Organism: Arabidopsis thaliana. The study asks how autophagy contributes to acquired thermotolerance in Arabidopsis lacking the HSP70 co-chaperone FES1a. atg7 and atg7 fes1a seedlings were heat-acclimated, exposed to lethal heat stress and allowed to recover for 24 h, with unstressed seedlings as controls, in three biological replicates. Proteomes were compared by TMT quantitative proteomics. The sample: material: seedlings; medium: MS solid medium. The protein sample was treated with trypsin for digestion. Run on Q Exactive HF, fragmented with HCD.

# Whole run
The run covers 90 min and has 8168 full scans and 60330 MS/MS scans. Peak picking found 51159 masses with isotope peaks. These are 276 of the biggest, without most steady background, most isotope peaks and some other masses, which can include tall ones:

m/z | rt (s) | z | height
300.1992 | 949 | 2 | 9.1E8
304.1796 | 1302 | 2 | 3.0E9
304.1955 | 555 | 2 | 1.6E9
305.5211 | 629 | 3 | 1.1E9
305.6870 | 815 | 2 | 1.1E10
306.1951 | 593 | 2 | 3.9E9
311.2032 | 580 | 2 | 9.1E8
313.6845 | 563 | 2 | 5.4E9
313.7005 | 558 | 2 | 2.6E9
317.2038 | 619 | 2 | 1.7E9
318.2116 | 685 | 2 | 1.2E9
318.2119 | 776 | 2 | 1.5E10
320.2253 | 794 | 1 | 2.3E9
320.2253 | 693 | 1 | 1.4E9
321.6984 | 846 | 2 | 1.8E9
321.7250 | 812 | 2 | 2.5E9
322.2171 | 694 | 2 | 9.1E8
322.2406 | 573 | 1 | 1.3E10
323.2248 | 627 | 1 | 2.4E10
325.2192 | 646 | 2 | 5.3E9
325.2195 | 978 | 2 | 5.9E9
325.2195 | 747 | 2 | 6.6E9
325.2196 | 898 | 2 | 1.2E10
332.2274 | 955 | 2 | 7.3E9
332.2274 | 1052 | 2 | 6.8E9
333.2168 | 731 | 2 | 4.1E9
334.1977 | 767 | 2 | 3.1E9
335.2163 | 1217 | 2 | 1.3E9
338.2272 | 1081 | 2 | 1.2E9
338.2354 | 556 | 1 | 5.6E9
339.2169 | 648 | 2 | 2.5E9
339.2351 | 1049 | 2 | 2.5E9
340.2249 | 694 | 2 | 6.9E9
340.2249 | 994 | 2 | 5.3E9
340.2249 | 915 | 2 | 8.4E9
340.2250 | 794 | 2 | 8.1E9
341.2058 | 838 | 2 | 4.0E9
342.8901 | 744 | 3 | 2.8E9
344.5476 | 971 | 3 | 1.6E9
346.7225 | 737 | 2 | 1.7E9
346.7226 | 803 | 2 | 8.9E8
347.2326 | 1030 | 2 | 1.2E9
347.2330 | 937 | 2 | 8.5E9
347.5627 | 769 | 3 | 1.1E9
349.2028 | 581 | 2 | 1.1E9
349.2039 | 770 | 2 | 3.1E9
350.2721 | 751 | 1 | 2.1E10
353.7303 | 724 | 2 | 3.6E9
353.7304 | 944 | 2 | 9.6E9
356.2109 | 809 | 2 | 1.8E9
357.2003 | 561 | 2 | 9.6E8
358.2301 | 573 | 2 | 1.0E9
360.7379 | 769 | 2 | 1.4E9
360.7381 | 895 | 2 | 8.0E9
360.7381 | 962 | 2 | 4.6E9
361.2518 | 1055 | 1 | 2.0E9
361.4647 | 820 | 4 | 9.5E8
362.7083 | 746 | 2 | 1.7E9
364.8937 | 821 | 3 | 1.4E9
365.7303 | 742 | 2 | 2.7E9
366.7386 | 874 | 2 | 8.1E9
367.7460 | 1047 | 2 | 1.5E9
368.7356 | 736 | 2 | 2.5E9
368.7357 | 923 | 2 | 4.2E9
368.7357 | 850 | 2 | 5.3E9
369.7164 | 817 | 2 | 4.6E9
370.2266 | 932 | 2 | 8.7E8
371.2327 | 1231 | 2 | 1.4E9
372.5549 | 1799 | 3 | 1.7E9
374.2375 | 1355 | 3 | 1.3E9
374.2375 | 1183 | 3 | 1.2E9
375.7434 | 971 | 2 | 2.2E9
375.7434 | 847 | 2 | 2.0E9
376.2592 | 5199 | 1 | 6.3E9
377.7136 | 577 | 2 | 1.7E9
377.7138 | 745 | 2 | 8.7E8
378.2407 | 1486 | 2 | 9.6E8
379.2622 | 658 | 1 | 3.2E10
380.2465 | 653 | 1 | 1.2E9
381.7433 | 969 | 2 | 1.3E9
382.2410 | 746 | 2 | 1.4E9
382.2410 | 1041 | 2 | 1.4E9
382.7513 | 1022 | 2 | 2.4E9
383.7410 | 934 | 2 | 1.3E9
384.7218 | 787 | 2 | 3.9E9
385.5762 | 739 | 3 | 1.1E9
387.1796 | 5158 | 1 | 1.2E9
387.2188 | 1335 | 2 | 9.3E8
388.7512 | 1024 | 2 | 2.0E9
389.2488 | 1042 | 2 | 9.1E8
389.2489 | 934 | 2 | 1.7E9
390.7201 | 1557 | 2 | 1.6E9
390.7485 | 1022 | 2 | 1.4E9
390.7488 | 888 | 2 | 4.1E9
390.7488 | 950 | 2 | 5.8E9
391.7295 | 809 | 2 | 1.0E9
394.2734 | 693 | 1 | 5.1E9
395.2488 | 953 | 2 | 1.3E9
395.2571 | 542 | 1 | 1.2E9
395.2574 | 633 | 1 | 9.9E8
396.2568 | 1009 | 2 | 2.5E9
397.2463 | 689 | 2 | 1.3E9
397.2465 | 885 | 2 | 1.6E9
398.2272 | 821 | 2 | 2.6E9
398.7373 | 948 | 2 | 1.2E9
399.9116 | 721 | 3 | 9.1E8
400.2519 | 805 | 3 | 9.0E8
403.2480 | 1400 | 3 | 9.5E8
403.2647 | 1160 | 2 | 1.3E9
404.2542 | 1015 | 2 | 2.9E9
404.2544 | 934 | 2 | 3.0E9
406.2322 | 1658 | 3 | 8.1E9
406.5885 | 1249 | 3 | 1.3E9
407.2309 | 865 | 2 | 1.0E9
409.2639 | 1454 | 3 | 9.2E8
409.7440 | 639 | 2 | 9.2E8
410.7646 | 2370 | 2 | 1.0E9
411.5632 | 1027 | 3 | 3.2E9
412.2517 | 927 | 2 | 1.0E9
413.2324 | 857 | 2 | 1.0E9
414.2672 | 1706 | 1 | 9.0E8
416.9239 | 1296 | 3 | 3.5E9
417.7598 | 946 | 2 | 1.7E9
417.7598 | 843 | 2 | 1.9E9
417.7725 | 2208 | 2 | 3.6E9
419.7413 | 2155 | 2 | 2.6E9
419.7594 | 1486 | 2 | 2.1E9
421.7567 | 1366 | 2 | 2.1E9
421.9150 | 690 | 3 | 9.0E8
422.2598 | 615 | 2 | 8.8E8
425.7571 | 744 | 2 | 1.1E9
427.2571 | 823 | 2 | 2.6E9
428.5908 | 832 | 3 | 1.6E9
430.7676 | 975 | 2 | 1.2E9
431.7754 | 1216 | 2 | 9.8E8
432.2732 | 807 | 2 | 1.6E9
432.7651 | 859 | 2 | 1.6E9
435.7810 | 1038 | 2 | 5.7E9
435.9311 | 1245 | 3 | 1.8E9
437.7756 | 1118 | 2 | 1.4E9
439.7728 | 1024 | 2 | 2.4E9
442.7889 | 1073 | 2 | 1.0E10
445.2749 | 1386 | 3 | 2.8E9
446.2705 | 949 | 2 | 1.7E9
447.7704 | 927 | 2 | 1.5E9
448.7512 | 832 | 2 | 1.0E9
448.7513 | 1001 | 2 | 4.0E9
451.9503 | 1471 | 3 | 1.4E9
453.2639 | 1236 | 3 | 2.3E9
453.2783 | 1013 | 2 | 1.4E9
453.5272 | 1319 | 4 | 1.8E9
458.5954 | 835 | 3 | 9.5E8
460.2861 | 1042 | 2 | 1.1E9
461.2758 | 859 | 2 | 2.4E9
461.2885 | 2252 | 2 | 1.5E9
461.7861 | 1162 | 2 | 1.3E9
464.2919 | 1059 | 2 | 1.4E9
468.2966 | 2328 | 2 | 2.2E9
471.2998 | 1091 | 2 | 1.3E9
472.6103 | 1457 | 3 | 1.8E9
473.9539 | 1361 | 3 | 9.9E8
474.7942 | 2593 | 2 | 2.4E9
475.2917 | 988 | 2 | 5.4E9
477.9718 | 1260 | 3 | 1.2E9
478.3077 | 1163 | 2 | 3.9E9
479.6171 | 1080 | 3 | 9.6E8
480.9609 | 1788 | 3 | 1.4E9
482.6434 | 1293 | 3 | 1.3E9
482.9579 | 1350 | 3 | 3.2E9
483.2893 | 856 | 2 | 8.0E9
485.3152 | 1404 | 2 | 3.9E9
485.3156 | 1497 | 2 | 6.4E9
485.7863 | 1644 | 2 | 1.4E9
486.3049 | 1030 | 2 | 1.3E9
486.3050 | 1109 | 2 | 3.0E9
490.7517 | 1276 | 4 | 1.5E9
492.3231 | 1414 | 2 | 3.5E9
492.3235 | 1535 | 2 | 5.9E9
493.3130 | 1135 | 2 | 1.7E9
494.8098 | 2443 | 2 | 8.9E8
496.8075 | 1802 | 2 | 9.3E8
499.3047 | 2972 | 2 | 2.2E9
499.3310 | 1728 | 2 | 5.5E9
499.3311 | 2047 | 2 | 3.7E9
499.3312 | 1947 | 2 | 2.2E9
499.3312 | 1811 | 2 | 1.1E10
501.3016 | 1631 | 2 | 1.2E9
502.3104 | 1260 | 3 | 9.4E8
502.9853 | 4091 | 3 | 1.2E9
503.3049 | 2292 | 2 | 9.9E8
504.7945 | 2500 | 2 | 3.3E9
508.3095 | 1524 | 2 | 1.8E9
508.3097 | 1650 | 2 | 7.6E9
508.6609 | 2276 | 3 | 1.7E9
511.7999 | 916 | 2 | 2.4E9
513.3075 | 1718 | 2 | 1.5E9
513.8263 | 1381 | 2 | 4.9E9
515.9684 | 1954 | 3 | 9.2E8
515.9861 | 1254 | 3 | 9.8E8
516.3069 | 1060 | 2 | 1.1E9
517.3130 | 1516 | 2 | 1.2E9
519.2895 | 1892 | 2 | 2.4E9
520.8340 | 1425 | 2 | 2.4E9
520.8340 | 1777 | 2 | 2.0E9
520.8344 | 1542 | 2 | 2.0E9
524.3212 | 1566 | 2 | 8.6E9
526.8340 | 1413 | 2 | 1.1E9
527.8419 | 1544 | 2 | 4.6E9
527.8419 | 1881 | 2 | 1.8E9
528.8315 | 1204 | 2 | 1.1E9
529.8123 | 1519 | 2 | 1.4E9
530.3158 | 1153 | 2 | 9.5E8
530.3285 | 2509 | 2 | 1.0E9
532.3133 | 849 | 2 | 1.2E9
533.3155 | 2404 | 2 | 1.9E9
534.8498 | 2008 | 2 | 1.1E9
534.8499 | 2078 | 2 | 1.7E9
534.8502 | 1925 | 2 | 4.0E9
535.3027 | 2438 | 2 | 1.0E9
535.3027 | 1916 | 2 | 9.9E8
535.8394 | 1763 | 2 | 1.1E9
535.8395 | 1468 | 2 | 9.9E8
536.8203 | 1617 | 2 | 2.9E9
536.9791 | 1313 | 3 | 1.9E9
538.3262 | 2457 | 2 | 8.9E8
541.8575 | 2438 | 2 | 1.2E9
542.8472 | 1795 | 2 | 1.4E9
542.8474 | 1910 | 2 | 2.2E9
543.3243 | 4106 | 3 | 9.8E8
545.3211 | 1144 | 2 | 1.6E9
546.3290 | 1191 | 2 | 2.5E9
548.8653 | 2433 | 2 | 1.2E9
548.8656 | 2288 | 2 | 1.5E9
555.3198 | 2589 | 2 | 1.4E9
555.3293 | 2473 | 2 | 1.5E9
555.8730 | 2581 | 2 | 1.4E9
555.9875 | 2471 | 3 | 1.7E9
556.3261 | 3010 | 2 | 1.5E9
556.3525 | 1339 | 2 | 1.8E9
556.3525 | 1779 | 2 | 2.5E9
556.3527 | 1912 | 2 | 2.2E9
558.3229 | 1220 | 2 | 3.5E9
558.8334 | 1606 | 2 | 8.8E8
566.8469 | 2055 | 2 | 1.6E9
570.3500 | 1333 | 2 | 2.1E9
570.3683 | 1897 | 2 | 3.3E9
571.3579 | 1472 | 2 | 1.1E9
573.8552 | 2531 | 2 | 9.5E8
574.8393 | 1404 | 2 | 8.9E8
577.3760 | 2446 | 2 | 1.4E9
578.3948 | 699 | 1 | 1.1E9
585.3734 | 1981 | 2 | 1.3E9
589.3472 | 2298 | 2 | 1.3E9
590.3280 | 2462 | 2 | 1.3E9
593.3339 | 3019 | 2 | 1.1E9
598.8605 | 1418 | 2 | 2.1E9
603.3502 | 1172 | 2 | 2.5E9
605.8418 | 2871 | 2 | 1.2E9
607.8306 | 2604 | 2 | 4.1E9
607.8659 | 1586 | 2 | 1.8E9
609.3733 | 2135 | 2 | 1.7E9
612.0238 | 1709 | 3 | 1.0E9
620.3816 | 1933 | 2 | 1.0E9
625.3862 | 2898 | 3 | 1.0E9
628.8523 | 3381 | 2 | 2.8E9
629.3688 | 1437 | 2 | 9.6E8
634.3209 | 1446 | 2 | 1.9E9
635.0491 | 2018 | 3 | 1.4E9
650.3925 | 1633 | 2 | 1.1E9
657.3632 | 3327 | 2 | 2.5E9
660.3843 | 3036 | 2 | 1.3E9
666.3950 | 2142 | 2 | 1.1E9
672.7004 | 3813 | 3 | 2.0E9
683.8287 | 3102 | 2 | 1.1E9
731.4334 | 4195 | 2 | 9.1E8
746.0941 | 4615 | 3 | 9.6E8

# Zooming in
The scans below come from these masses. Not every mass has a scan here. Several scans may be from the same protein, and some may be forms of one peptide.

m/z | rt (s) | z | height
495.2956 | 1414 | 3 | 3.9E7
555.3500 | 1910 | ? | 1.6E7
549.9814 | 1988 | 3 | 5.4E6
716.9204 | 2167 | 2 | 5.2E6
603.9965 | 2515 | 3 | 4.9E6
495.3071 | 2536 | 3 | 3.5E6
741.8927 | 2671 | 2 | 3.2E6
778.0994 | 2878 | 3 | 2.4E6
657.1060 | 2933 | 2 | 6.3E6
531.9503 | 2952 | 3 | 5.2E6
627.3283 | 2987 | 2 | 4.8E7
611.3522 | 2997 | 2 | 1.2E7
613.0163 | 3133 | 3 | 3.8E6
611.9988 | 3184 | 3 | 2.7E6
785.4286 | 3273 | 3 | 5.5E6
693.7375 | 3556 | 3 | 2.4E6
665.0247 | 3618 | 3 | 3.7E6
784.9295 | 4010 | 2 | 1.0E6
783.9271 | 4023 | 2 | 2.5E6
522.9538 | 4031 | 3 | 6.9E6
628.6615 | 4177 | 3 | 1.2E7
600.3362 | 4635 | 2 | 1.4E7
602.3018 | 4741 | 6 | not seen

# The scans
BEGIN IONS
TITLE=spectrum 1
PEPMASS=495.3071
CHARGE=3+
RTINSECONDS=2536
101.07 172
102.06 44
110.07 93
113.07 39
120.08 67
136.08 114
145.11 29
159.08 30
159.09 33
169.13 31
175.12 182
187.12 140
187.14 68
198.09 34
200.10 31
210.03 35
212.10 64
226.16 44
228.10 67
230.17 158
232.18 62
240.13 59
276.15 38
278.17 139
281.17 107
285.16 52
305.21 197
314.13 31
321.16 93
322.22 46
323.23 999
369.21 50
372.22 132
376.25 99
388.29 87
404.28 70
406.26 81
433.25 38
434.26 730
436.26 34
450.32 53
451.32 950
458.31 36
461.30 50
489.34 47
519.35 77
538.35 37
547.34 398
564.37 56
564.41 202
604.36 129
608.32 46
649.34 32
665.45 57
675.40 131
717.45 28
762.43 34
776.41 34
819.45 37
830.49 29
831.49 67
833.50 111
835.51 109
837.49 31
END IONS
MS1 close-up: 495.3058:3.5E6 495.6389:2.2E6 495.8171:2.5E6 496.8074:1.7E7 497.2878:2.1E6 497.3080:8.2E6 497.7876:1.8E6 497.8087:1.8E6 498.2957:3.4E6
Ions assigned: y1 +K[TMTpro] at 451.32, y2 +L at 564.41, y3 +T at 665.45, b1 +[TMTpro]-E at 434.26, b2 +I at 547.34, b3 +Q at 675.40, b4 +S at 762.43, b5 +G at 819.45, a1 at 406.26, a2 at 519.35, imm Q at 101.07, imm E at 102.06, cleaved tag at 305.21
Proposed peptide: [TMTpro]-EIQSGTLK[TMTpro] (0.90)
Protein: Insulin-degrading enzyme-like 1, peroxisomal (PXM16, O22941)

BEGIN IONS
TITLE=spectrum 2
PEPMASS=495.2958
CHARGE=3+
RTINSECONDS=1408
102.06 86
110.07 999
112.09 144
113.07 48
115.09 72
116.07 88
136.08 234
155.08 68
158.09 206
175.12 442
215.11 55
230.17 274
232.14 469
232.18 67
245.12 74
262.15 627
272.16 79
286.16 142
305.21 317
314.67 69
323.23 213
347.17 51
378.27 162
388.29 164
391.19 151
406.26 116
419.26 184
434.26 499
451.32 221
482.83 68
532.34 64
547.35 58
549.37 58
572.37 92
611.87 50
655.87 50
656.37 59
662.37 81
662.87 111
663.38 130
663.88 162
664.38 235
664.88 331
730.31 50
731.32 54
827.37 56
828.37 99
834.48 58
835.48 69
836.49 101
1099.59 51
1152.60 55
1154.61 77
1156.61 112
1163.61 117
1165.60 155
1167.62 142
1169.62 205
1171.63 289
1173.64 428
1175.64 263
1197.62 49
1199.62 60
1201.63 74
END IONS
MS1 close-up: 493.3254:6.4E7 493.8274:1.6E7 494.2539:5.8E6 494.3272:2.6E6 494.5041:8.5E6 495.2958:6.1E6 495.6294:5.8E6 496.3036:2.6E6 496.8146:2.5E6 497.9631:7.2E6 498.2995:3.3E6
Ions assigned: y1 +R at 175.12, y2 +S at 262.15, y3 +E at 391.19, b1 +[TMTpro]-N at 419.26, b2 +L at 532.34, b3²⁺ +K[TMTpro] at 482.83, b4²⁺ +E at 547.35, b5²⁺ +E at 611.87, y1-NH3 at 158.09, y2-NH3 at 245.12, imm E at 102.06, imm R-NH3 at 112.09, cleaved tag at 305.21
Proposed peptide: [TMTpro]-NLK[TMTpro]EESR (0.99)
Protein: Insulin-degrading enzyme-like 1, peroxisomal (PXM16, O22941)

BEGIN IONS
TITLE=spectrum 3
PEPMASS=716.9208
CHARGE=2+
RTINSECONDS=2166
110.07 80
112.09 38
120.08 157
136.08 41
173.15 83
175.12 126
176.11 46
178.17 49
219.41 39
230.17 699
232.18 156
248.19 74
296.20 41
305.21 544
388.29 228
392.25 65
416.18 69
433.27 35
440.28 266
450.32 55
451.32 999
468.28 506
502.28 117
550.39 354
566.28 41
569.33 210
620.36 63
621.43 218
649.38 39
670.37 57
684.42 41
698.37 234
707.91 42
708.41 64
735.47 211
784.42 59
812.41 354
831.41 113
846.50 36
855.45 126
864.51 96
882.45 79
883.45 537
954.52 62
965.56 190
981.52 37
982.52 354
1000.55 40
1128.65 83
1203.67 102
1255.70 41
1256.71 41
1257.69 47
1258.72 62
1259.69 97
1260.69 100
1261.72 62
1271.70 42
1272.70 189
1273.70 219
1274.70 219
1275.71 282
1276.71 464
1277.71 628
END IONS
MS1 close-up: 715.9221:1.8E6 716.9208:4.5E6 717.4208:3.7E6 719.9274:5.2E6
Ions assigned: y1 +K[TMTpro] at 451.32, y2 +V at 550.39, y3 +A at 621.43, y4 +N at 735.47, y5 +E at 864.51, y6 +T at 965.56, b1 +[TMTpro]-Y at 468.28, b2 +T at 569.33, b3 +E at 698.37, b4 +N at 812.41, b5 +A at 883.45, b6 +V at 982.52, y5-H2O at 846.50, a1 at 440.28, a3 at 670.37, a4 at 784.42, a5 at 855.45, a6 at 954.52, precursor-H2O²⁺ at 707.91, precursor-NH3²⁺ at 708.41, int TENA at 416.18, imm Y at 136.08, cleaved tag at 305.21
Proposed peptide: [TMTpro]-YTENAVK[TMTpro] (0.99)
Protein: Probable beta-D-xylosidase 5 (BXL5, Q9LJN4)

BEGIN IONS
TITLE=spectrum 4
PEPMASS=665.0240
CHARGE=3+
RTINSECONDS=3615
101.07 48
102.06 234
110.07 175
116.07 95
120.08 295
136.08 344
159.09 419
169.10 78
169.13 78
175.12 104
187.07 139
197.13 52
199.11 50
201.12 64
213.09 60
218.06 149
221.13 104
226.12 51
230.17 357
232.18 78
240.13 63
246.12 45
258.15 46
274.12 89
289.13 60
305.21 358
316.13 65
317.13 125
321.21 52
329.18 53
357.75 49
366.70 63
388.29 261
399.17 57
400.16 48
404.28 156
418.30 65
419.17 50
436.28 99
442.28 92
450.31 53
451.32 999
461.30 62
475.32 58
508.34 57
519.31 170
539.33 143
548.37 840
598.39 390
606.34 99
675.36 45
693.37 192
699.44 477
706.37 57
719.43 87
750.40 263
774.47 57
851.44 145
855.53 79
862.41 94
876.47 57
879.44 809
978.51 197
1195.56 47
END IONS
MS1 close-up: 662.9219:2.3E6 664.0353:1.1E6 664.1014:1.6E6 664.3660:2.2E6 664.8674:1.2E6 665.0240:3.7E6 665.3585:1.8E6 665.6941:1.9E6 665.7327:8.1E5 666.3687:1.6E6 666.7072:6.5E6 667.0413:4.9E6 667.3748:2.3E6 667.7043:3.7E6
Ions assigned: y1 +K[TMTpro] at 451.32, y2 +F at 598.39, y3 +T at 699.44, y5 +GV at 855.53, b1 +[TMTpro]-V at 404.28, b2 +D at 519.31, b3 +S at 606.34, b4 +S at 693.37, b5 +G at 750.40, b6 +E at 879.44, b7 +V at 978.51, b9 +C[Carbamidomethyl]G at 1195.56, b4-H2O at 675.36, a6 at 851.44, int GE at 187.07, int VT at 201.12, int C[Carbamidomethyl]G at 218.06, int GVT-H2O at 240.13, int GVT at 258.15, int VC[Carbamidomethyl]G at 317.13, imm E at 102.06, imm F at 120.08, cleaved tag at 305.21
Proposed peptide: [TMTpro]-VDSSGEVC[Carbamidomethyl]GVTFK[TMTpro] (0.99)
Protein: Aluminum induced protein with YGL and LRDR motifs (At3g22850, Q9LIL3)

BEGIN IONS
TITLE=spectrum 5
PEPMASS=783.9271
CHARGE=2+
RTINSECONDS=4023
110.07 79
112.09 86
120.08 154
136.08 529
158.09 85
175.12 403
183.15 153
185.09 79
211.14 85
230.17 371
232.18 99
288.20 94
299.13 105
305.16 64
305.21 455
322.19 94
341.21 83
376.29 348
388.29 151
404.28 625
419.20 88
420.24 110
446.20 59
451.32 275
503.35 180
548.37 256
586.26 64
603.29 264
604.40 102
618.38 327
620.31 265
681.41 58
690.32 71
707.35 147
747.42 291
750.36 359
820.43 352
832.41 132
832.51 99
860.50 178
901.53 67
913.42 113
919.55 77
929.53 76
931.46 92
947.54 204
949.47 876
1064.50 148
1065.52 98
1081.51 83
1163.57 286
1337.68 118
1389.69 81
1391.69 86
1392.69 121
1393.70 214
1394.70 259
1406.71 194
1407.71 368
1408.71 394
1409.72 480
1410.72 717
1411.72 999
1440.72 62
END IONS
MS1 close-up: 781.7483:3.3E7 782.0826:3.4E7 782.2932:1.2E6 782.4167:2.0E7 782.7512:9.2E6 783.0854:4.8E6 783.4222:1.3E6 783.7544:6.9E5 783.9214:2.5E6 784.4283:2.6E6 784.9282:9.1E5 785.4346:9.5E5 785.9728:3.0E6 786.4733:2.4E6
Ions assigned: y1 +R at 175.12, y2 +F at 322.19, y5 +PSN at 620.31, y6 +S at 707.35, y7 +L at 820.43, y8 +E at 949.47, y9 +D at 1064.50, y10 +V at 1163.57, b1 +[TMTpro]-V at 404.28, b2 +V at 503.35, b3 +D at 618.38, b4 +E at 747.42, b5 +L at 860.50, b6 +S at 947.54, y1-NH3 at 158.09, y2-NH3 at 305.16, y3-NH3 at 419.20, y5-NH3 at 603.29, y6-NH3 at 690.32, y8-H2O at 931.46, b6-H2O at 929.53, a1 at 376.29, a5 at 832.51, a6 at 919.55, int SP at 185.09, int PSN at 299.13, int PSNF at 446.20, imm R-NH3 at 112.09, imm F at 120.08, cleaved tag at 305.21
Proposed peptide: [TMTpro]-VVDELSPSNFR (0.99)
Protein: Insulin-degrading enzyme-like 1, peroxisomal (PXM16, O22941)

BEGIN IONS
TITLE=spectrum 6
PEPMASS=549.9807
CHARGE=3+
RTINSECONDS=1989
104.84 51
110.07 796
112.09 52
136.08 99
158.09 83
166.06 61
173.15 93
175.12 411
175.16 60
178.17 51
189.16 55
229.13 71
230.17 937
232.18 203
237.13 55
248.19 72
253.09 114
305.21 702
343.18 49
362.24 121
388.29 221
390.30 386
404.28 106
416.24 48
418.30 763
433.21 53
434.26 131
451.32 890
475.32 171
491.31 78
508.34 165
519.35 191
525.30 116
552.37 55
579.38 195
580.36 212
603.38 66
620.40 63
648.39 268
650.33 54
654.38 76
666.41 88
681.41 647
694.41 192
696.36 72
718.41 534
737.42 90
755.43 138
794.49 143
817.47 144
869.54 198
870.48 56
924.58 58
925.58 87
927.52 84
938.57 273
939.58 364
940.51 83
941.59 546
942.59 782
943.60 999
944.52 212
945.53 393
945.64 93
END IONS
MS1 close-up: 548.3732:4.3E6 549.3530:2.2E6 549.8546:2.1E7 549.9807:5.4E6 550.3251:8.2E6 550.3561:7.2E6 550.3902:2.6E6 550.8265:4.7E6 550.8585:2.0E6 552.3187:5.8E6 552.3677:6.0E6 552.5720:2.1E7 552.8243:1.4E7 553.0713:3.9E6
Ions assigned: y1 +K[TMTpro] at 451.32, y2 +G at 508.34, y3 +A at 579.38, y4 +D at 694.41, y5²⁺ +H at 416.24, b1 +[TMTpro]-G at 362.24, b2 +L at 475.32, b3 +Q at 603.38, b4 +D at 718.41, b5 +V at 817.47, y2-NH3 at 491.31, imm H at 110.07, cleaved tag at 305.21
Proposed peptide: [TMTpro]-GLQDVHDAGK[TMTpro] (0.99)
Protein: Probable beta-D-xylosidase 5 (BXL5, Q9LJN4)

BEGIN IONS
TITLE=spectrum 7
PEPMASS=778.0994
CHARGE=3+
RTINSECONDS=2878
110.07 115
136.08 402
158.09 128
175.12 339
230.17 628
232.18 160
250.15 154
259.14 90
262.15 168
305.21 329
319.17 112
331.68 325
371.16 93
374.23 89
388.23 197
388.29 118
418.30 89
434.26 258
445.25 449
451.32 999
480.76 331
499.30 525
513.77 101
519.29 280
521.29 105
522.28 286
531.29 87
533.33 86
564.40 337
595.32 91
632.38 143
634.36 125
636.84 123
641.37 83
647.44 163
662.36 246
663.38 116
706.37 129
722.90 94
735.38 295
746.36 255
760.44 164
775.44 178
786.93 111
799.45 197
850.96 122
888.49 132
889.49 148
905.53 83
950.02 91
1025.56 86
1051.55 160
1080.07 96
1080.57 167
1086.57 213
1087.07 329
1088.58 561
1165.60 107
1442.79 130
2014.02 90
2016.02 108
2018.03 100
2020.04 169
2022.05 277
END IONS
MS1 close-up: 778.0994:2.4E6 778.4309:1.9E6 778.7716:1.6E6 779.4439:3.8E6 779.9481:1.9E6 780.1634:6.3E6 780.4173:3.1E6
Ions assigned: y1 +R at 175.12, y3 +SG at 319.17, y5 +SL at 519.29, y6 +I at 632.38, y7 +Q at 760.44, y8 +Q at 888.49, y9 +Y at 1051.55, y10 +N at 1165.60, y11²⁺ +K[TMTpro] at 799.45, y14²⁺ +SVD at 950.02, b1 +[TMTpro]-E at 434.26, b2 +S at 521.29, b4 +VD at 735.38, b6²⁺ +K[TMTpro]N at 641.37, b7²⁺ +Y at 722.90, b8²⁺ +Q at 786.93, b9²⁺ +Q at 850.96, y1-NH3 at 158.09, imm Y at 136.08, cleaved tag at 305.21, y8 iso1 at 889.49
Proposed peptide: [TMTpro]-ESVDK[TMTpro]NYQQISLSGR (0.99)
Protein: Uncharacterized oxidoreductase At4g09670 (At4g09670, Q9SZ83)

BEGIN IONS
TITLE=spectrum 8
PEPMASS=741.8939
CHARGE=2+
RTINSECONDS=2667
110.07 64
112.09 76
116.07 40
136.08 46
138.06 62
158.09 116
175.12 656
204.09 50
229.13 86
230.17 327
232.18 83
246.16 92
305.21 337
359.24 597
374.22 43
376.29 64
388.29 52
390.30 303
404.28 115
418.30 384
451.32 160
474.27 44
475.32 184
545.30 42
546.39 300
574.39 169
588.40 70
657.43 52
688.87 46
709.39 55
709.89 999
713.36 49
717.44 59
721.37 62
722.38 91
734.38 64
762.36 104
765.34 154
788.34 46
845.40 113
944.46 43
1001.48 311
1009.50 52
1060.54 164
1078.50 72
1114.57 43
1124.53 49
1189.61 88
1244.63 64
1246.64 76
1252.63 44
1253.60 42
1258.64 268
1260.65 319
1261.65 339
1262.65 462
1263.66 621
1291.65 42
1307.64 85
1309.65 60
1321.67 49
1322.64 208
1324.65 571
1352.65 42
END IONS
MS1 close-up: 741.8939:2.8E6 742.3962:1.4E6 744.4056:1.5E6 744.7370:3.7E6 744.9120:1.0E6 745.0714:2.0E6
Ions assigned: y1 +R at 175.12, y2 +A at 246.16, y3 +I at 359.24, y4 +D at 474.27, y5 +A at 545.30, y7 +GC[Carbamidomethyl] at 762.36, b1 +[TMTpro]-I at 418.30, b2 +G at 475.32, b3 +V at 574.39, b8 at 1124.53, y1-NH3 at 158.09, y2-NH3 at 229.13, y8-CH4SO at 845.40, y9-CH4SO at 944.46, y10-CH4SO at 1001.48, b4-CH4SO at 657.43, b8-CH4SO at 1060.54, a1 at 390.30, a3 at 546.39, precursor-CH4SO²⁺ at 709.89, imm R-NH3 at 112.09, cleaved tag at 305.21
Proposed peptide: [TMTpro]-IGVM[Oxidation]GC[Carbamidomethyl]ADIAR (0.99)
Protein: Uncharacterized oxidoreductase At4g09670 (At4g09670, Q9SZ83)

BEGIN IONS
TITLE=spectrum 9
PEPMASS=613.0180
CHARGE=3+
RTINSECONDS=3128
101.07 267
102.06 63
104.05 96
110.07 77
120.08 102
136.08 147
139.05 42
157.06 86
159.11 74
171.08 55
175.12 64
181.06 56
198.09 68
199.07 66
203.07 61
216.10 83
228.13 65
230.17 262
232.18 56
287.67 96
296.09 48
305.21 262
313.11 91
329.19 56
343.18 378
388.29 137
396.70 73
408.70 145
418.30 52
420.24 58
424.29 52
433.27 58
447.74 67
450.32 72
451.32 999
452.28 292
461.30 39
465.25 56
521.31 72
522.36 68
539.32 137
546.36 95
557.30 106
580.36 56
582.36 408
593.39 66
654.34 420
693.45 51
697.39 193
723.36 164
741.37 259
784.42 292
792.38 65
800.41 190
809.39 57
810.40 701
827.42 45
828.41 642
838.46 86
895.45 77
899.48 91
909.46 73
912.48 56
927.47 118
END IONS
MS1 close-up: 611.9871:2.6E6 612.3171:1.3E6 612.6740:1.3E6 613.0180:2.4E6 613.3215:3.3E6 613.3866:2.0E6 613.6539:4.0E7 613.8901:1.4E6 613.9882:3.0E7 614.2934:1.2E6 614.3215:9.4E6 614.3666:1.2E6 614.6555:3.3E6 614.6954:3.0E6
Ions assigned: y1 +K[TMTpro] at 451.32, y2 +A at 522.36, y3 +A at 593.39, b1 +[TMTpro]-D at 420.24, b2 +H at 557.30, b3²⁺ +Q at 343.18, b4²⁺ +M at 408.70, b5²⁺ +L at 465.25, imm Q at 101.07, imm E at 102.06, imm M at 104.05, imm H at 110.07, cleaved tag at 305.21
Proposed peptide: [TMTpro]-DHQMLALEAAK[TMTpro] via the M+2 peak (0.99)
Protein: Probable beta-D-xylosidase 5 (BXL5, Q9LJN4)

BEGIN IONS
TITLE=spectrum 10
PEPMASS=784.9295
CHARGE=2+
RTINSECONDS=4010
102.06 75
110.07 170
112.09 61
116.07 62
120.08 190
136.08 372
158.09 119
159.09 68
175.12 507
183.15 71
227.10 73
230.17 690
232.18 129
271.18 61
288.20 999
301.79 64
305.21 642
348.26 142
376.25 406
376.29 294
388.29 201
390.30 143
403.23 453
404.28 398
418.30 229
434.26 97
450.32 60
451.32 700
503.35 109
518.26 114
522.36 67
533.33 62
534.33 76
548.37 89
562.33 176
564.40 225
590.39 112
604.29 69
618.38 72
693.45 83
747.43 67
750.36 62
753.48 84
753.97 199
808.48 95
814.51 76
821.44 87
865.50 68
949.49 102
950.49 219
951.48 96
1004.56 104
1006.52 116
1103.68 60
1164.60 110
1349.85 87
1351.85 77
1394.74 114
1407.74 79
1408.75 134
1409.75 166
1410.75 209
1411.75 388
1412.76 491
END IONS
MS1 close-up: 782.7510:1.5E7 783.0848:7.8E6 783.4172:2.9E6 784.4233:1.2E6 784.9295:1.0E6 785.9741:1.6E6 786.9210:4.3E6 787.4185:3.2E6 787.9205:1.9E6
Ions assigned: y1 +R at 175.12, y8 at 949.49, b1 +[TMTpro]-V at 404.28, b2 +V at 503.35, b3 +D at 618.38, b4 +E at 747.43, y1-NH3 at 158.09, a1 at 376.29, a3 at 590.39, imm E at 102.06, imm R-NH3 at 112.09, imm F at 120.08, cleaved tag at 305.21, y8 iso1 at 950.49
Proposed peptide: [TMTpro]-VVDELSPSNFR via the M+2 peak (0.60)
Protein: Insulin-degrading enzyme-like 1, peroxisomal (PXM16, O22941), if the peptide is right

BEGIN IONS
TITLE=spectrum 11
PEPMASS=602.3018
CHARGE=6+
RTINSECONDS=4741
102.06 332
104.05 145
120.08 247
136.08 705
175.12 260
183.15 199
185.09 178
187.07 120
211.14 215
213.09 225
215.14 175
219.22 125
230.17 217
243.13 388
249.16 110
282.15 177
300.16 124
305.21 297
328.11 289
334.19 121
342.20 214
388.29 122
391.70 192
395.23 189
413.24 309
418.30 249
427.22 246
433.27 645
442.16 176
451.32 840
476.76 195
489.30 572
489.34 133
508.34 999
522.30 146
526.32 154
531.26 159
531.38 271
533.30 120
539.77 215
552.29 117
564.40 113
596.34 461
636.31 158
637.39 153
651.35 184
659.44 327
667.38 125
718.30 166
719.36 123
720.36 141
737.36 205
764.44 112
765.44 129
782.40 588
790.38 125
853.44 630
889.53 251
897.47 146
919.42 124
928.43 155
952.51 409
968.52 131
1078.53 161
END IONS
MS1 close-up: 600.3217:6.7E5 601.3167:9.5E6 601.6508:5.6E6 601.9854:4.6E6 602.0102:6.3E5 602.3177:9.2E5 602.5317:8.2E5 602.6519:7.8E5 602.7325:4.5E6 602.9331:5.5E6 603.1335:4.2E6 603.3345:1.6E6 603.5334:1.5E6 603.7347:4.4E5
Ions assigned: -
Proposed peptide: no confident match
Some peaks fit a peptide that may have been co-isolated: [TMTpro]-QYADAVIEVLPTTLIPDDNEGK[TMTpro] (5+, m/z 602.73): y1 at 451.32, y2 at 508.34, b2 at 596.34, y3 at 637.39, b3 at 667.38, b4 at 782.40, b5 at 853.44, b6 at 952.51, y7 at 1078.53

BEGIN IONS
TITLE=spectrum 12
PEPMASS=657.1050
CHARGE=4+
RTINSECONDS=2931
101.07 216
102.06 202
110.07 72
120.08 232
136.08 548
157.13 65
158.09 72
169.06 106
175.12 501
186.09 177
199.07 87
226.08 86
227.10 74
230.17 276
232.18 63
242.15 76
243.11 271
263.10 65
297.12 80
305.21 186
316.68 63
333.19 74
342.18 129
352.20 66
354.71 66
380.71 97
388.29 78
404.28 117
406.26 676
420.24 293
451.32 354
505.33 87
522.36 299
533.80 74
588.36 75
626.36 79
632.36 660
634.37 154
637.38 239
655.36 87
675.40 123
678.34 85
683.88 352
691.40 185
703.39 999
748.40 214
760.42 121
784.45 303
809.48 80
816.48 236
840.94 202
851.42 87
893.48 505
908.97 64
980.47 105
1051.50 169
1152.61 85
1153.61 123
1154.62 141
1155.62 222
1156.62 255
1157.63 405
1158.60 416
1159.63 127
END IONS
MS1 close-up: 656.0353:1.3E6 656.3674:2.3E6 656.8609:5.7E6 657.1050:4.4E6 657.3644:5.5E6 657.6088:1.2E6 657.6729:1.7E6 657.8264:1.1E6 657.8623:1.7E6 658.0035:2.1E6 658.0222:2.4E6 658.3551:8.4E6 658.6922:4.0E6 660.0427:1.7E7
Ions assigned: y1 +R at 175.12, y6²⁺ at 533.80, y9²⁺ +GSV at 655.36, y10²⁺ +G at 683.88, y11²⁺ +E at 748.40, y13²⁺ +GQ at 840.94, b1 +[TMTpro]-T at 406.26, b3 +PE at 632.36, b4 +A at 703.39, b5 +L at 816.48, y1-NH3 at 158.09, b17-NH3²⁺ at 1159.63, a4 at 675.40, imm Q at 101.07, imm E at 102.06, cleaved tag at 305.21
Proposed peptide: [TMTpro]-TPEALQGQEGGSVC[Carbamidomethyl]ALK[TMTpro]DR via the M+1 peak (0.98)
Protein: Aluminum induced protein with YGL and LRDR motifs (At3g22850, Q9LIL3)

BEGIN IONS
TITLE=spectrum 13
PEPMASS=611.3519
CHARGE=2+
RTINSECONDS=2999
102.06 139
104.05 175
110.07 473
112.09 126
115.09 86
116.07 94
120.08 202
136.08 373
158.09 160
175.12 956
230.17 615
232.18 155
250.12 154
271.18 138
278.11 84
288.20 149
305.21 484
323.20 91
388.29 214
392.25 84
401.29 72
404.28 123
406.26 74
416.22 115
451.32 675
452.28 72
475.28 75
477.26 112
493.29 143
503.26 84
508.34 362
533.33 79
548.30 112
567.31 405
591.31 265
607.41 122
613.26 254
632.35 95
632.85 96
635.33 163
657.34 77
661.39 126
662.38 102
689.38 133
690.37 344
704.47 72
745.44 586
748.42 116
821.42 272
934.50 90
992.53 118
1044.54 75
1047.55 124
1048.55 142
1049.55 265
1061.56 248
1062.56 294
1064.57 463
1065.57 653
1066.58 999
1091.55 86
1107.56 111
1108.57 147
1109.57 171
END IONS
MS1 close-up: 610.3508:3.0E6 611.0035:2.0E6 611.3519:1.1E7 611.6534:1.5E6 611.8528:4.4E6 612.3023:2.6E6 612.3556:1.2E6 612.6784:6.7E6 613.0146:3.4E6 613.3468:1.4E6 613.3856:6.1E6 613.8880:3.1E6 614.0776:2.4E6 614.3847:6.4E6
Ions assigned: y1 +R at 175.12, y2 +I at 288.20, y3 +I at 401.29, y6 +NVM at 745.44, b2 +[TMTpro]-GD at 477.26, b3 +N at 591.31, b4 +V at 690.37, b5 +M at 821.42, b6 +I at 934.50, y1-NH3 at 158.09, y2-NH3 at 271.18, a4 at 662.38, imm M at 104.05, imm R-NH3 at 112.09, cleaved tag at 305.21
Proposed peptide: [TMTpro]-GDNVMIIR (0.99)
Protein: KOW domain-containing protein (C24_LOCUS22979, A0A5S9Y745)

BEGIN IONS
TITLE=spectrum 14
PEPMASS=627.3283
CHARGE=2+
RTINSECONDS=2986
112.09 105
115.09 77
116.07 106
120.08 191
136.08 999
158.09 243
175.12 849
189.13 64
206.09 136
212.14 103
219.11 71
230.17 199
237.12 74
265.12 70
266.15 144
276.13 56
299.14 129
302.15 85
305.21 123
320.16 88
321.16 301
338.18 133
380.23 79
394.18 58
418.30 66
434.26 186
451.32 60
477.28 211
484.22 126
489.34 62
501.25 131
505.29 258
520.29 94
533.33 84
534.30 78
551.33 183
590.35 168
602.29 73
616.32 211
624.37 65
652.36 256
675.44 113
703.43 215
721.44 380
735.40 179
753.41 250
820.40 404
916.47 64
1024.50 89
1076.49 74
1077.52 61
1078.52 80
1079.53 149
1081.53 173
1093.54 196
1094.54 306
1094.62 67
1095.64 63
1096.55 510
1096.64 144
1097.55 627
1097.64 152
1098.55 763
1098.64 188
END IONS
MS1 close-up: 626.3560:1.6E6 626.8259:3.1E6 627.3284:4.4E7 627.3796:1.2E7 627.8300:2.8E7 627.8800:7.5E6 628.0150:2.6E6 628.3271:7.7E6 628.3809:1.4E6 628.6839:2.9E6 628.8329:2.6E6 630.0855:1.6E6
Ions assigned: y1 +R at 175.12, y2 +Y at 338.18, y3 +Y at 501.25, y4 +T at 602.29, y6 +AF at 820.40, b1 +[TMTpro]-E at 434.26, b2 +A at 505.29, b3 +F at 652.36, b4 +T at 753.41, b5 +Y at 916.47, y1-NH3 at 158.09, y2-NH3 at 321.16, y3-NH3 at 484.22, b4-H2O at 735.40, a3 at 624.37, int AF at 219.11, int TY-CO at 237.12, int TY at 265.12, int AFT-H2O at 302.15, int AFT at 320.16, imm R-NH3 at 112.09, imm F at 120.08, imm Y at 136.08, cleaved tag at 305.21
Proposed peptide: [TMTpro]-EAFTYYR (0.99)
Protein: Photosystem I assembly protein Ycf3 (ycf3, P61843)

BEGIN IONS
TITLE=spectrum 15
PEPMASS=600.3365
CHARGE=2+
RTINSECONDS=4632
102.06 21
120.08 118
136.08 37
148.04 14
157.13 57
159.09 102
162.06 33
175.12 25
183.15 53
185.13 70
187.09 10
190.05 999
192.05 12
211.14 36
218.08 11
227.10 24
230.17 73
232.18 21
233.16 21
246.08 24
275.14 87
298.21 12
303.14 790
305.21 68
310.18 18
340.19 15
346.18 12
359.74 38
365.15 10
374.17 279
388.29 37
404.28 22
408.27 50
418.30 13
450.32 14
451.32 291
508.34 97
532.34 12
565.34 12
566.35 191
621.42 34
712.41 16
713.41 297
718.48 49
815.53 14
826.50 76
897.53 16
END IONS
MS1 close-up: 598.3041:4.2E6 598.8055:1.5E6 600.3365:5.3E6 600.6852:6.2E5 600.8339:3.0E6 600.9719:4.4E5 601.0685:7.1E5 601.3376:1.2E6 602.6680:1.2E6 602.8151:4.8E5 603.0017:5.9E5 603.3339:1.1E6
Ions assigned: y1 +K[TMTpro] at 451.32, y2 +D at 566.35, y3 +F at 713.41, y4 +I at 826.50, y5 +A at 897.53, b1 +[Acetyl]-M[Oxidation] at 190.05, b2 +L at 303.14, b3 +A at 374.17, b3-CH4SO at 310.18, a1 at 162.06, a2 at 275.14, a3 at 346.18, int LA-CO at 157.13, int LA at 185.13, int LAI at 298.21, imm F at 120.08, cleaved tag at 305.21
Proposed peptide: [Acetyl]-M[Oxidation]LAIFDK[TMTpro] (0.99)
Protein: Aluminum induced protein with YGL and LRDR motifs (At3g22850, Q9LIL3)

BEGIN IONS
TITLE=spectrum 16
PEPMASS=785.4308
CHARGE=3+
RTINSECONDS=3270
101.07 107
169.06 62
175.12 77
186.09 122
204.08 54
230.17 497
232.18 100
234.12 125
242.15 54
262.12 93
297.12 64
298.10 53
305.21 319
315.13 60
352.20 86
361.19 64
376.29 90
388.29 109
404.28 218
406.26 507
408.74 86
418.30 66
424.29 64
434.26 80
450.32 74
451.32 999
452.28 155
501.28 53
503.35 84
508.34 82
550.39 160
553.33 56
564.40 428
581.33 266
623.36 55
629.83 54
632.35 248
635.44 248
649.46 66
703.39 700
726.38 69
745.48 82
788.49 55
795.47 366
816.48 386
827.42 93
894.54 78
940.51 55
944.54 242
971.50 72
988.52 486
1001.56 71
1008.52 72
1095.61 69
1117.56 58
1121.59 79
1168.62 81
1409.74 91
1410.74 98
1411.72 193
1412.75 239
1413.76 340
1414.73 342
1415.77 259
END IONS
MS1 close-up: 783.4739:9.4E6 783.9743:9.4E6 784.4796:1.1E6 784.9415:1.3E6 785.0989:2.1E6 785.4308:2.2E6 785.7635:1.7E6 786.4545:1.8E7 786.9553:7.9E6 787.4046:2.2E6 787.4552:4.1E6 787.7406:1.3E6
Ions assigned: y1 +K[TMTpro] at 451.32, y2 +L at 564.40, y3 +A at 635.44, y4 +C[Carbamidomethyl] at 795.47, y5 +V at 894.54, y8 +GGS at 1095.61, y11 +GQE at 1409.74, b1 +[TMTpro]-T at 406.26, b4 +PEA at 703.39, b5 +L at 816.48, b6 +Q at 944.54, b7 +G at 1001.56, a5 at 788.49, int QG at 186.09, int LQ at 242.15, int GQE-H2O at 297.12, int GQE at 315.13, imm Q at 101.07, cleaved tag at 305.21, y11 iso1 at 1410.74
Proposed peptide: [TMTpro]-TPEALQGQEGGSVC[Carbamidomethyl]ALK[TMTpro] via the M+1 peak (0.99)
Protein: Aluminum induced protein with YGL and LRDR motifs (At3g22850, Q9LIL3)

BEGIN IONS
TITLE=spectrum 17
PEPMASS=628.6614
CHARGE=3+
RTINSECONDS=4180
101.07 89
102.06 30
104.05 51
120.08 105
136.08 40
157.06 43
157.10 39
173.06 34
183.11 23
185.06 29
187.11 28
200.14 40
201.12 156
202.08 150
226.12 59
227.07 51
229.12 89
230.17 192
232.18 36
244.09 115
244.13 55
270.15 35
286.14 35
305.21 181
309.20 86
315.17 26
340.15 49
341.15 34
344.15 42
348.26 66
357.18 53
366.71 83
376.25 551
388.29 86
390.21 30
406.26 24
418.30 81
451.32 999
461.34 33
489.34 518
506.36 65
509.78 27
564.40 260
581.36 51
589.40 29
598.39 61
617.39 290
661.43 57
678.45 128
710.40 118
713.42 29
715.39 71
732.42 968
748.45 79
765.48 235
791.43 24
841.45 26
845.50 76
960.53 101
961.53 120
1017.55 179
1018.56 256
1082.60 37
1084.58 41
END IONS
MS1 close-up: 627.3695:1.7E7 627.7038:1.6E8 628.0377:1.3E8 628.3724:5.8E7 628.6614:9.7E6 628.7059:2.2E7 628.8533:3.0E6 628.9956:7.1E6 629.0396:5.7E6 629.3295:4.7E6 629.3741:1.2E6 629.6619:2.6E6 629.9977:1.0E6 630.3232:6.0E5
Ions assigned: y1 +K[TMTpro] at 451.32, y2 +F at 598.39, y3 +D at 713.42, b1 +[TMTpro]-L at 418.30, b2 +Y at 581.36, b3 +E at 710.40, b4 +M at 841.45, imm E at 102.06, imm M at 104.05, imm F at 120.08, imm Y at 136.08, cleaved tag at 305.21
Proposed peptide: [TMTpro]-LYEMSNEDFK[TMTpro] (0.99)
Protein: Insulin-degrading enzyme-like 1, peroxisomal (PXM16, O22941)
Probably co-isolated: [TMTpro]-ALQDIDGVSNLK[TMTpro] (3+, m/z 627.70): b2 at 489.34, y2 at 564.40, b3 at 617.39, y3 at 678.45, b4 at 732.42, y4 at 765.48, b5 at 845.50, b6 at 960.53, b7 at 1017.55

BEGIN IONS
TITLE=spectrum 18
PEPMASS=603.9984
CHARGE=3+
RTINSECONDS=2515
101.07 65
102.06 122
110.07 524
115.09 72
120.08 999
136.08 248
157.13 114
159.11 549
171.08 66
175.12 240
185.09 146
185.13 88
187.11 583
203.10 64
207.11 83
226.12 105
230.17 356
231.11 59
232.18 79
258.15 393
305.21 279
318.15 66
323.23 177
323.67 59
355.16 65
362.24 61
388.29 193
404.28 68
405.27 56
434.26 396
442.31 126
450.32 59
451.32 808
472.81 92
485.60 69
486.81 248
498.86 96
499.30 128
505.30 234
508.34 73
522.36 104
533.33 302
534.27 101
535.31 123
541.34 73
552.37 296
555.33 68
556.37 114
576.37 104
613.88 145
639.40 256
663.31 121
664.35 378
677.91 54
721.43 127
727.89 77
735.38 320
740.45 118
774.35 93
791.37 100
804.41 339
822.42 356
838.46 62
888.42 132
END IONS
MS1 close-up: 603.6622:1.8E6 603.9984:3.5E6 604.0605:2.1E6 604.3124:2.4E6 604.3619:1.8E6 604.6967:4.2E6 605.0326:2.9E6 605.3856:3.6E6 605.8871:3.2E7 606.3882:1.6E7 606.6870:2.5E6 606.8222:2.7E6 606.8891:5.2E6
Ions assigned: y1 +K[TMTpro] at 451.32, y2 +T at 552.37, y3 +S at 639.40, y4 +T at 740.45, b1 +[TMTpro]-E at 434.26, b2 +T at 535.31, b3 +E at 664.35, b4 +A at 735.38, b5 +S at 822.42, b5-H2O at 804.41, imm E at 102.06, imm F at 120.08, cleaved tag at 305.21
Proposed peptide: [TMTpro]-ETEASFTTSTK[TMTpro] (0.99)
Protein: Uncharacterized oxidoreductase At4g09670 (At4g09670, Q9SZ83)

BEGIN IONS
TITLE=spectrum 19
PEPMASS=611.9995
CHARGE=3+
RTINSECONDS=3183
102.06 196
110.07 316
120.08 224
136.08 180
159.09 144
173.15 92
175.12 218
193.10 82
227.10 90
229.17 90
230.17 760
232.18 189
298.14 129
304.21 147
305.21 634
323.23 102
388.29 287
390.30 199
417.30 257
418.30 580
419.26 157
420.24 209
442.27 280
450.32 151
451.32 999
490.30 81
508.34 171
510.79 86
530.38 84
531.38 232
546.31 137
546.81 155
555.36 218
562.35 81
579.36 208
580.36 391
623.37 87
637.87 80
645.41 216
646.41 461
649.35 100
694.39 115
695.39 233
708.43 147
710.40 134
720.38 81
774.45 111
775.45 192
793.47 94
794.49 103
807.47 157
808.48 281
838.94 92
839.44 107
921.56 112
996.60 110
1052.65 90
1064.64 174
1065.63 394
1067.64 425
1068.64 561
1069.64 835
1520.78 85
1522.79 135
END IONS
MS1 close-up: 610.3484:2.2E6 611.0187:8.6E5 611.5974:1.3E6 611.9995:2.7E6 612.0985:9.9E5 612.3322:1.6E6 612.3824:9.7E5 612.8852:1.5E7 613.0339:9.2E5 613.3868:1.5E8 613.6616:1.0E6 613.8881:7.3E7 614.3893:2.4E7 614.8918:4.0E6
Ions assigned: -
Proposed peptide: not identified

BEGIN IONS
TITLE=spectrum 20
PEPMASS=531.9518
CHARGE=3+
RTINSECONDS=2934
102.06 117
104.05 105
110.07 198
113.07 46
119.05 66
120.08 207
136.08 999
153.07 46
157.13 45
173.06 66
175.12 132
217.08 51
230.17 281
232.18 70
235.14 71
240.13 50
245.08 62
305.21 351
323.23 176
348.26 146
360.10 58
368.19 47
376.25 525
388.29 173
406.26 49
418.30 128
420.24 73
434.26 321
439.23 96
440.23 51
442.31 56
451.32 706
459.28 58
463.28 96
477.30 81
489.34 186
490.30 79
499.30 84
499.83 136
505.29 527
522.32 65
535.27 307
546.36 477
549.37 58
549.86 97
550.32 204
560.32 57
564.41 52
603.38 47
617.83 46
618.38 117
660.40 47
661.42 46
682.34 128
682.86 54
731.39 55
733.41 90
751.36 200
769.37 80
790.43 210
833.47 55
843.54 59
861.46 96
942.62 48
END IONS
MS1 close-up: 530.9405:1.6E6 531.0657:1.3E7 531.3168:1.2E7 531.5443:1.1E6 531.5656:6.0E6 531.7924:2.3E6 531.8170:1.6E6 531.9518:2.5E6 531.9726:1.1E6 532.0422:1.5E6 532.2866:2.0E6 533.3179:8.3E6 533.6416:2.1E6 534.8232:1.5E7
Ions assigned: y1 +K[TMTpro] at 451.32, y2 +I at 564.41, b1 +[TMTpro]-D at 420.24, b2 +D at 535.27, b3 +F at 682.34, b4 +S at 769.37, y3-NH3 at 661.42, b4-H2O at 751.36, imm M at 104.05, imm F at 120.08, cleaved tag at 305.21
Proposed peptide: [TMTpro]-DDFSM[Oxidation]NIK[TMTpro] (0.99)
Protein: Insulin-degrading enzyme-like 1, peroxisomal (PXM16, O22941)
Probably co-isolated: [TMTpro]-EAIDGAYVDK[TMTpro]K[TMTpro] (4+, m/z 531.07): b2 at 505.29, b3 at 618.38, b4 at 733.41, b5 at 790.43, b6 at 861.46

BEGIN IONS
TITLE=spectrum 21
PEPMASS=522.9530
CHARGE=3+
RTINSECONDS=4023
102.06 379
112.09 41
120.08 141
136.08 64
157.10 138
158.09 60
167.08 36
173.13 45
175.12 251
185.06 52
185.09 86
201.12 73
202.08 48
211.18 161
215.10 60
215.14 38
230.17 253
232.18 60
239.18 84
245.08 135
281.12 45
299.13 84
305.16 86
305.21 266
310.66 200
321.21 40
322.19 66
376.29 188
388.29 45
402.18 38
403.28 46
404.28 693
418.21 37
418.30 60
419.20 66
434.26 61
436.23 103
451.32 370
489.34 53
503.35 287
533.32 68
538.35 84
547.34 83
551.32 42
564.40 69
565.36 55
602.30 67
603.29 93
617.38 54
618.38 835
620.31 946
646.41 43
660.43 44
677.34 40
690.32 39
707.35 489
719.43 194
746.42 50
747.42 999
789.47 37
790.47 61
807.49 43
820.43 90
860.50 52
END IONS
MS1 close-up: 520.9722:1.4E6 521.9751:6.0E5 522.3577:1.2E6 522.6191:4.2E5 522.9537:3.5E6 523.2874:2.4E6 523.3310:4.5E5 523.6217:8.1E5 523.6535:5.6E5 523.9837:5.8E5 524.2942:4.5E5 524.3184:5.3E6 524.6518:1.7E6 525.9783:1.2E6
Same neutral mass as scan 5, in a different charge state and at about the same time. Recurring here: that scan's b3, b4, b5, y1, y2, y5, y6 and y7.
Ions assigned: y1 +R at 175.12, y2 +F at 322.19, y3 +N at 436.23, y5 +PS at 620.31, y5²⁺ at 310.66, y6 +S at 707.35, y7 +L at 820.43, b1 +[TMTpro]-V at 404.28, b2 +V at 503.35, b3 +D at 618.38, b4 +E at 747.42, b5 +L at 860.50, y1-NH3 at 158.09, y2-NH3 at 305.16, y3-NH3 at 419.20, y5-H2O at 602.30, y5-NH3 at 603.29, y6-NH3 at 690.32, a1 at 376.29, a4 at 719.43, int SP-CO at 157.10, int SP-H2O at 167.08, int LS-CO at 173.13, int SP at 185.09, int LS at 201.12, int SN at 202.08, int VD at 215.10, int DE at 245.08, int PSN-H2O at 281.12, int PSN at 299.13, imm E at 102.06, imm R-NH3 at 112.09, imm F at 120.08, cleaved tag at 305.21
Proposed peptide: [TMTpro]-VVDELSPSNFR (0.99)
Protein: Insulin-degrading enzyme-like 1, peroxisomal (PXM16, O22941)

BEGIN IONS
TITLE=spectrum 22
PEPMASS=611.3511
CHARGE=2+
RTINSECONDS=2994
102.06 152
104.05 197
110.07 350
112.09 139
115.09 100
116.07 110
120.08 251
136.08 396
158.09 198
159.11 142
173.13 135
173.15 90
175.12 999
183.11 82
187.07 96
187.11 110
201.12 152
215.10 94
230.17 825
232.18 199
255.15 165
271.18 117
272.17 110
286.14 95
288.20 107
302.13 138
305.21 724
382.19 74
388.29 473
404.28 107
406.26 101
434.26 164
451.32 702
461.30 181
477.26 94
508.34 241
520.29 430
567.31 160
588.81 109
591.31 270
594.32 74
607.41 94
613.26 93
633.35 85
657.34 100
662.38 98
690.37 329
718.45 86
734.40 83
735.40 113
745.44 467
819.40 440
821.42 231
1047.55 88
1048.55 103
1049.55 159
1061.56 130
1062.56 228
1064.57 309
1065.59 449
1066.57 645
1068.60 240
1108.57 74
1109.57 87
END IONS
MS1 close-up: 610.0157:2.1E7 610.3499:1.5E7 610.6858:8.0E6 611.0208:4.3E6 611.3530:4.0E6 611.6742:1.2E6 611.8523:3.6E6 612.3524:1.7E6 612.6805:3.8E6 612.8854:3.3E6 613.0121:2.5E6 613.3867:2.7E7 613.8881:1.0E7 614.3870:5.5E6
The same precursor as scan 13 and at about the same time. Shared peaks include scan 13's b2, b3, b4, b5, y1, y2 and y6.
Ions assigned: y1 +R at 175.12, y2 +I at 288.20, y6 at 745.44, b2 +[TMTpro]-GD at 477.26, b3 +N at 591.31, b4 +V at 690.37, b5 +M at 821.42, y1-NH3 at 158.09, y2-NH3 at 271.18, a4 at 662.38, imm M at 104.05, imm R-NH3 at 112.09, cleaved tag at 305.21
Proposed peptide: [TMTpro]-GDNVMIIR (0.99)
Protein: KOW domain-containing protein (C24_LOCUS22979, A0A5S9Y745)

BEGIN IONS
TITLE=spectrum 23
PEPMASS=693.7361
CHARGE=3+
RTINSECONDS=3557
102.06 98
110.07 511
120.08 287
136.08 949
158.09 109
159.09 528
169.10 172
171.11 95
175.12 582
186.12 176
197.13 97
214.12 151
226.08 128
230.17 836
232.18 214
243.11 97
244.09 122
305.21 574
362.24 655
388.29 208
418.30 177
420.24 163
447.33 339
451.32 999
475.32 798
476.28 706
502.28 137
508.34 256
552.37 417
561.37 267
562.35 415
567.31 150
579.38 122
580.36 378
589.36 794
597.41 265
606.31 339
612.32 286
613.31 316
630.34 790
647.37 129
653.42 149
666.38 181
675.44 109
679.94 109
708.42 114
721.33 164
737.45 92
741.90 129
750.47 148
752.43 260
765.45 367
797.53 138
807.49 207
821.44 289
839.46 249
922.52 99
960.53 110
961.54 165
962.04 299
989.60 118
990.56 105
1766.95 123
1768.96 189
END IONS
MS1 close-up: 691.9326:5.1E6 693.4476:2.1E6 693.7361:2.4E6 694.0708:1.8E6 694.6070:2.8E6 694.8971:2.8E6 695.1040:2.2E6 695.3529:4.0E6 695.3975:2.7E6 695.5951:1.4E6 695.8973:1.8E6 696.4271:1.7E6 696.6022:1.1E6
Ions assigned: y1 +R at 175.12, y5 at 597.41, y7 +TV at 797.53, y9²⁺ +K[TMTpro]E at 679.94, y10²⁺ +D at 737.45, b1 +[TMTpro]-D at 420.24, b3 +AD at 606.31, b4 +D at 721.33, b8²⁺ at 741.90, y1-NH3 at 158.09, imm E at 102.06, cleaved tag at 305.21
Proposed peptide: [TMTpro]-DADDK[TMTpro]ETVPVLLR (0.90)
Protein: Insulin-degrading enzyme-like 1, peroxisomal (PXM16, O22941)
Probably co-isolated: [TMTpro]-GNIYSVNEGNAQNWDGPTTK[TMTpro] (4+, m/z 694.11): y1 at 451.32, b2 at 476.28, y2 at 552.37, b3 at 589.36, y3 at 653.42, y4 at 750.47, b4 at 752.43, y5 at 807.49, b5 at 839.46, y6 at 922.52

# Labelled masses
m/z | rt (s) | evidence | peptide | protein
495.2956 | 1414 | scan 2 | [TMTpro]-NLK[TMTpro]EESR | PXM16
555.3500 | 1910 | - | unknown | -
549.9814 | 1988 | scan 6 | [TMTpro]-GLQDVHDAGK[TMTpro] | BXL5
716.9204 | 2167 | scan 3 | [TMTpro]-YTENAVK[TMTpro] | BXL5
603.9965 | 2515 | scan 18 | [TMTpro]-ETEASFTTSTK[TMTpro] | At4g09670
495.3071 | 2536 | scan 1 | [TMTpro]-EIQSGTLK[TMTpro] | PXM16
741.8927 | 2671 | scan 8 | [TMTpro]-IGVM[Oxidation]GC[Carbamidomethyl]ADIAR | At4g09670
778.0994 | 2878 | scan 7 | [TMTpro]-ESVDK[TMTpro]NYQQISLSGR | At4g09670
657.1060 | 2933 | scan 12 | [TMTpro]-TPEALQGQEGGSVC[Carbamidomethyl]ALK[TMTpro]DR via the M+1 peak | Aluminum induced protein with YGL and LRDR motifs (Q9LIL3)
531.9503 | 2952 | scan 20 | [TMTpro]-DDFSM[Oxidation]NIK[TMTpro] | PXM16
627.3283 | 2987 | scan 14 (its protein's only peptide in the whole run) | [TMTpro]-EAFTYYR | ycf3 (rests on one peptide)
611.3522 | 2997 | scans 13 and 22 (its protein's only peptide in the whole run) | [TMTpro]-GDNVMIIR | KOW domain-containing protein (A0A5S9Y745) (rests on one peptide)
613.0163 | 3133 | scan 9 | [TMTpro]-DHQMLALEAAK[TMTpro] via the M+2 peak | BXL5
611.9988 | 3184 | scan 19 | unknown | -
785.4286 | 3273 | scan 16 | [TMTpro]-TPEALQGQEGGSVC[Carbamidomethyl]ALK[TMTpro] via the M+1 peak | Aluminum induced protein with YGL and LRDR motifs (Q9LIL3)
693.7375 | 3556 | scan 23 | [TMTpro]-DADDK[TMTpro]ETVPVLLR | PXM16
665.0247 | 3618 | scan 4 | [TMTpro]-VDSSGEVC[Carbamidomethyl]GVTFK[TMTpro] | Aluminum induced protein with YGL and LRDR motifs (Q9LIL3)
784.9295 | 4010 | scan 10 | [TMTpro]-VVDELSPSNFR via the M+2 peak (uncertain) | PXM16, if the peptide is right
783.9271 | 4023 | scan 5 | [TMTpro]-VVDELSPSNFR | PXM16
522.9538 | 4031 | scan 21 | [TMTpro]-VVDELSPSNFR | PXM16
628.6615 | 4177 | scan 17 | [TMTpro]-LYEMSNEDFK[TMTpro] | PXM16
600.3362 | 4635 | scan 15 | [Acetyl]-M[Oxidation]LAIFDK[TMTpro] | Aluminum induced protein with YGL and LRDR motifs (Q9LIL3)
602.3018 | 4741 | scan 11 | unknown | -

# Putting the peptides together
- Scans 1, 2, 5, 17, 20, 21 and 23: 6 peptides of Insulin-degrading enzyme-like 1, peroxisomal (PXM16, O22941). These scans cover residues 428-438, 500-512, 764-771, 839-848, 864-870 and 875-882 of its 970 residues. Scan 10 may belong here too.
- Scans 3, 6 and 9: 3 peptides of Probable beta-D-xylosidase 5 (BXL5, Q9LJN4). These scans cover residues 188-197, 331-337 and 384-394 of its 781 residues.
- Scans 4, 12, 15 and 16: 4 peptides of Aluminum induced protein with YGL and LRDR motifs (At3g22850, Q9LIL3). These scans cover residues 1-7, 12-30 and 213-225 of its 248 residues.
- Scans 7, 8 and 18: 3 peptides of Uncharacterized oxidoreductase At4g09670 (At4g09670, Q9SZ83). These scans cover residues 9-19, 271-281 and 348-362 of its 362 residues.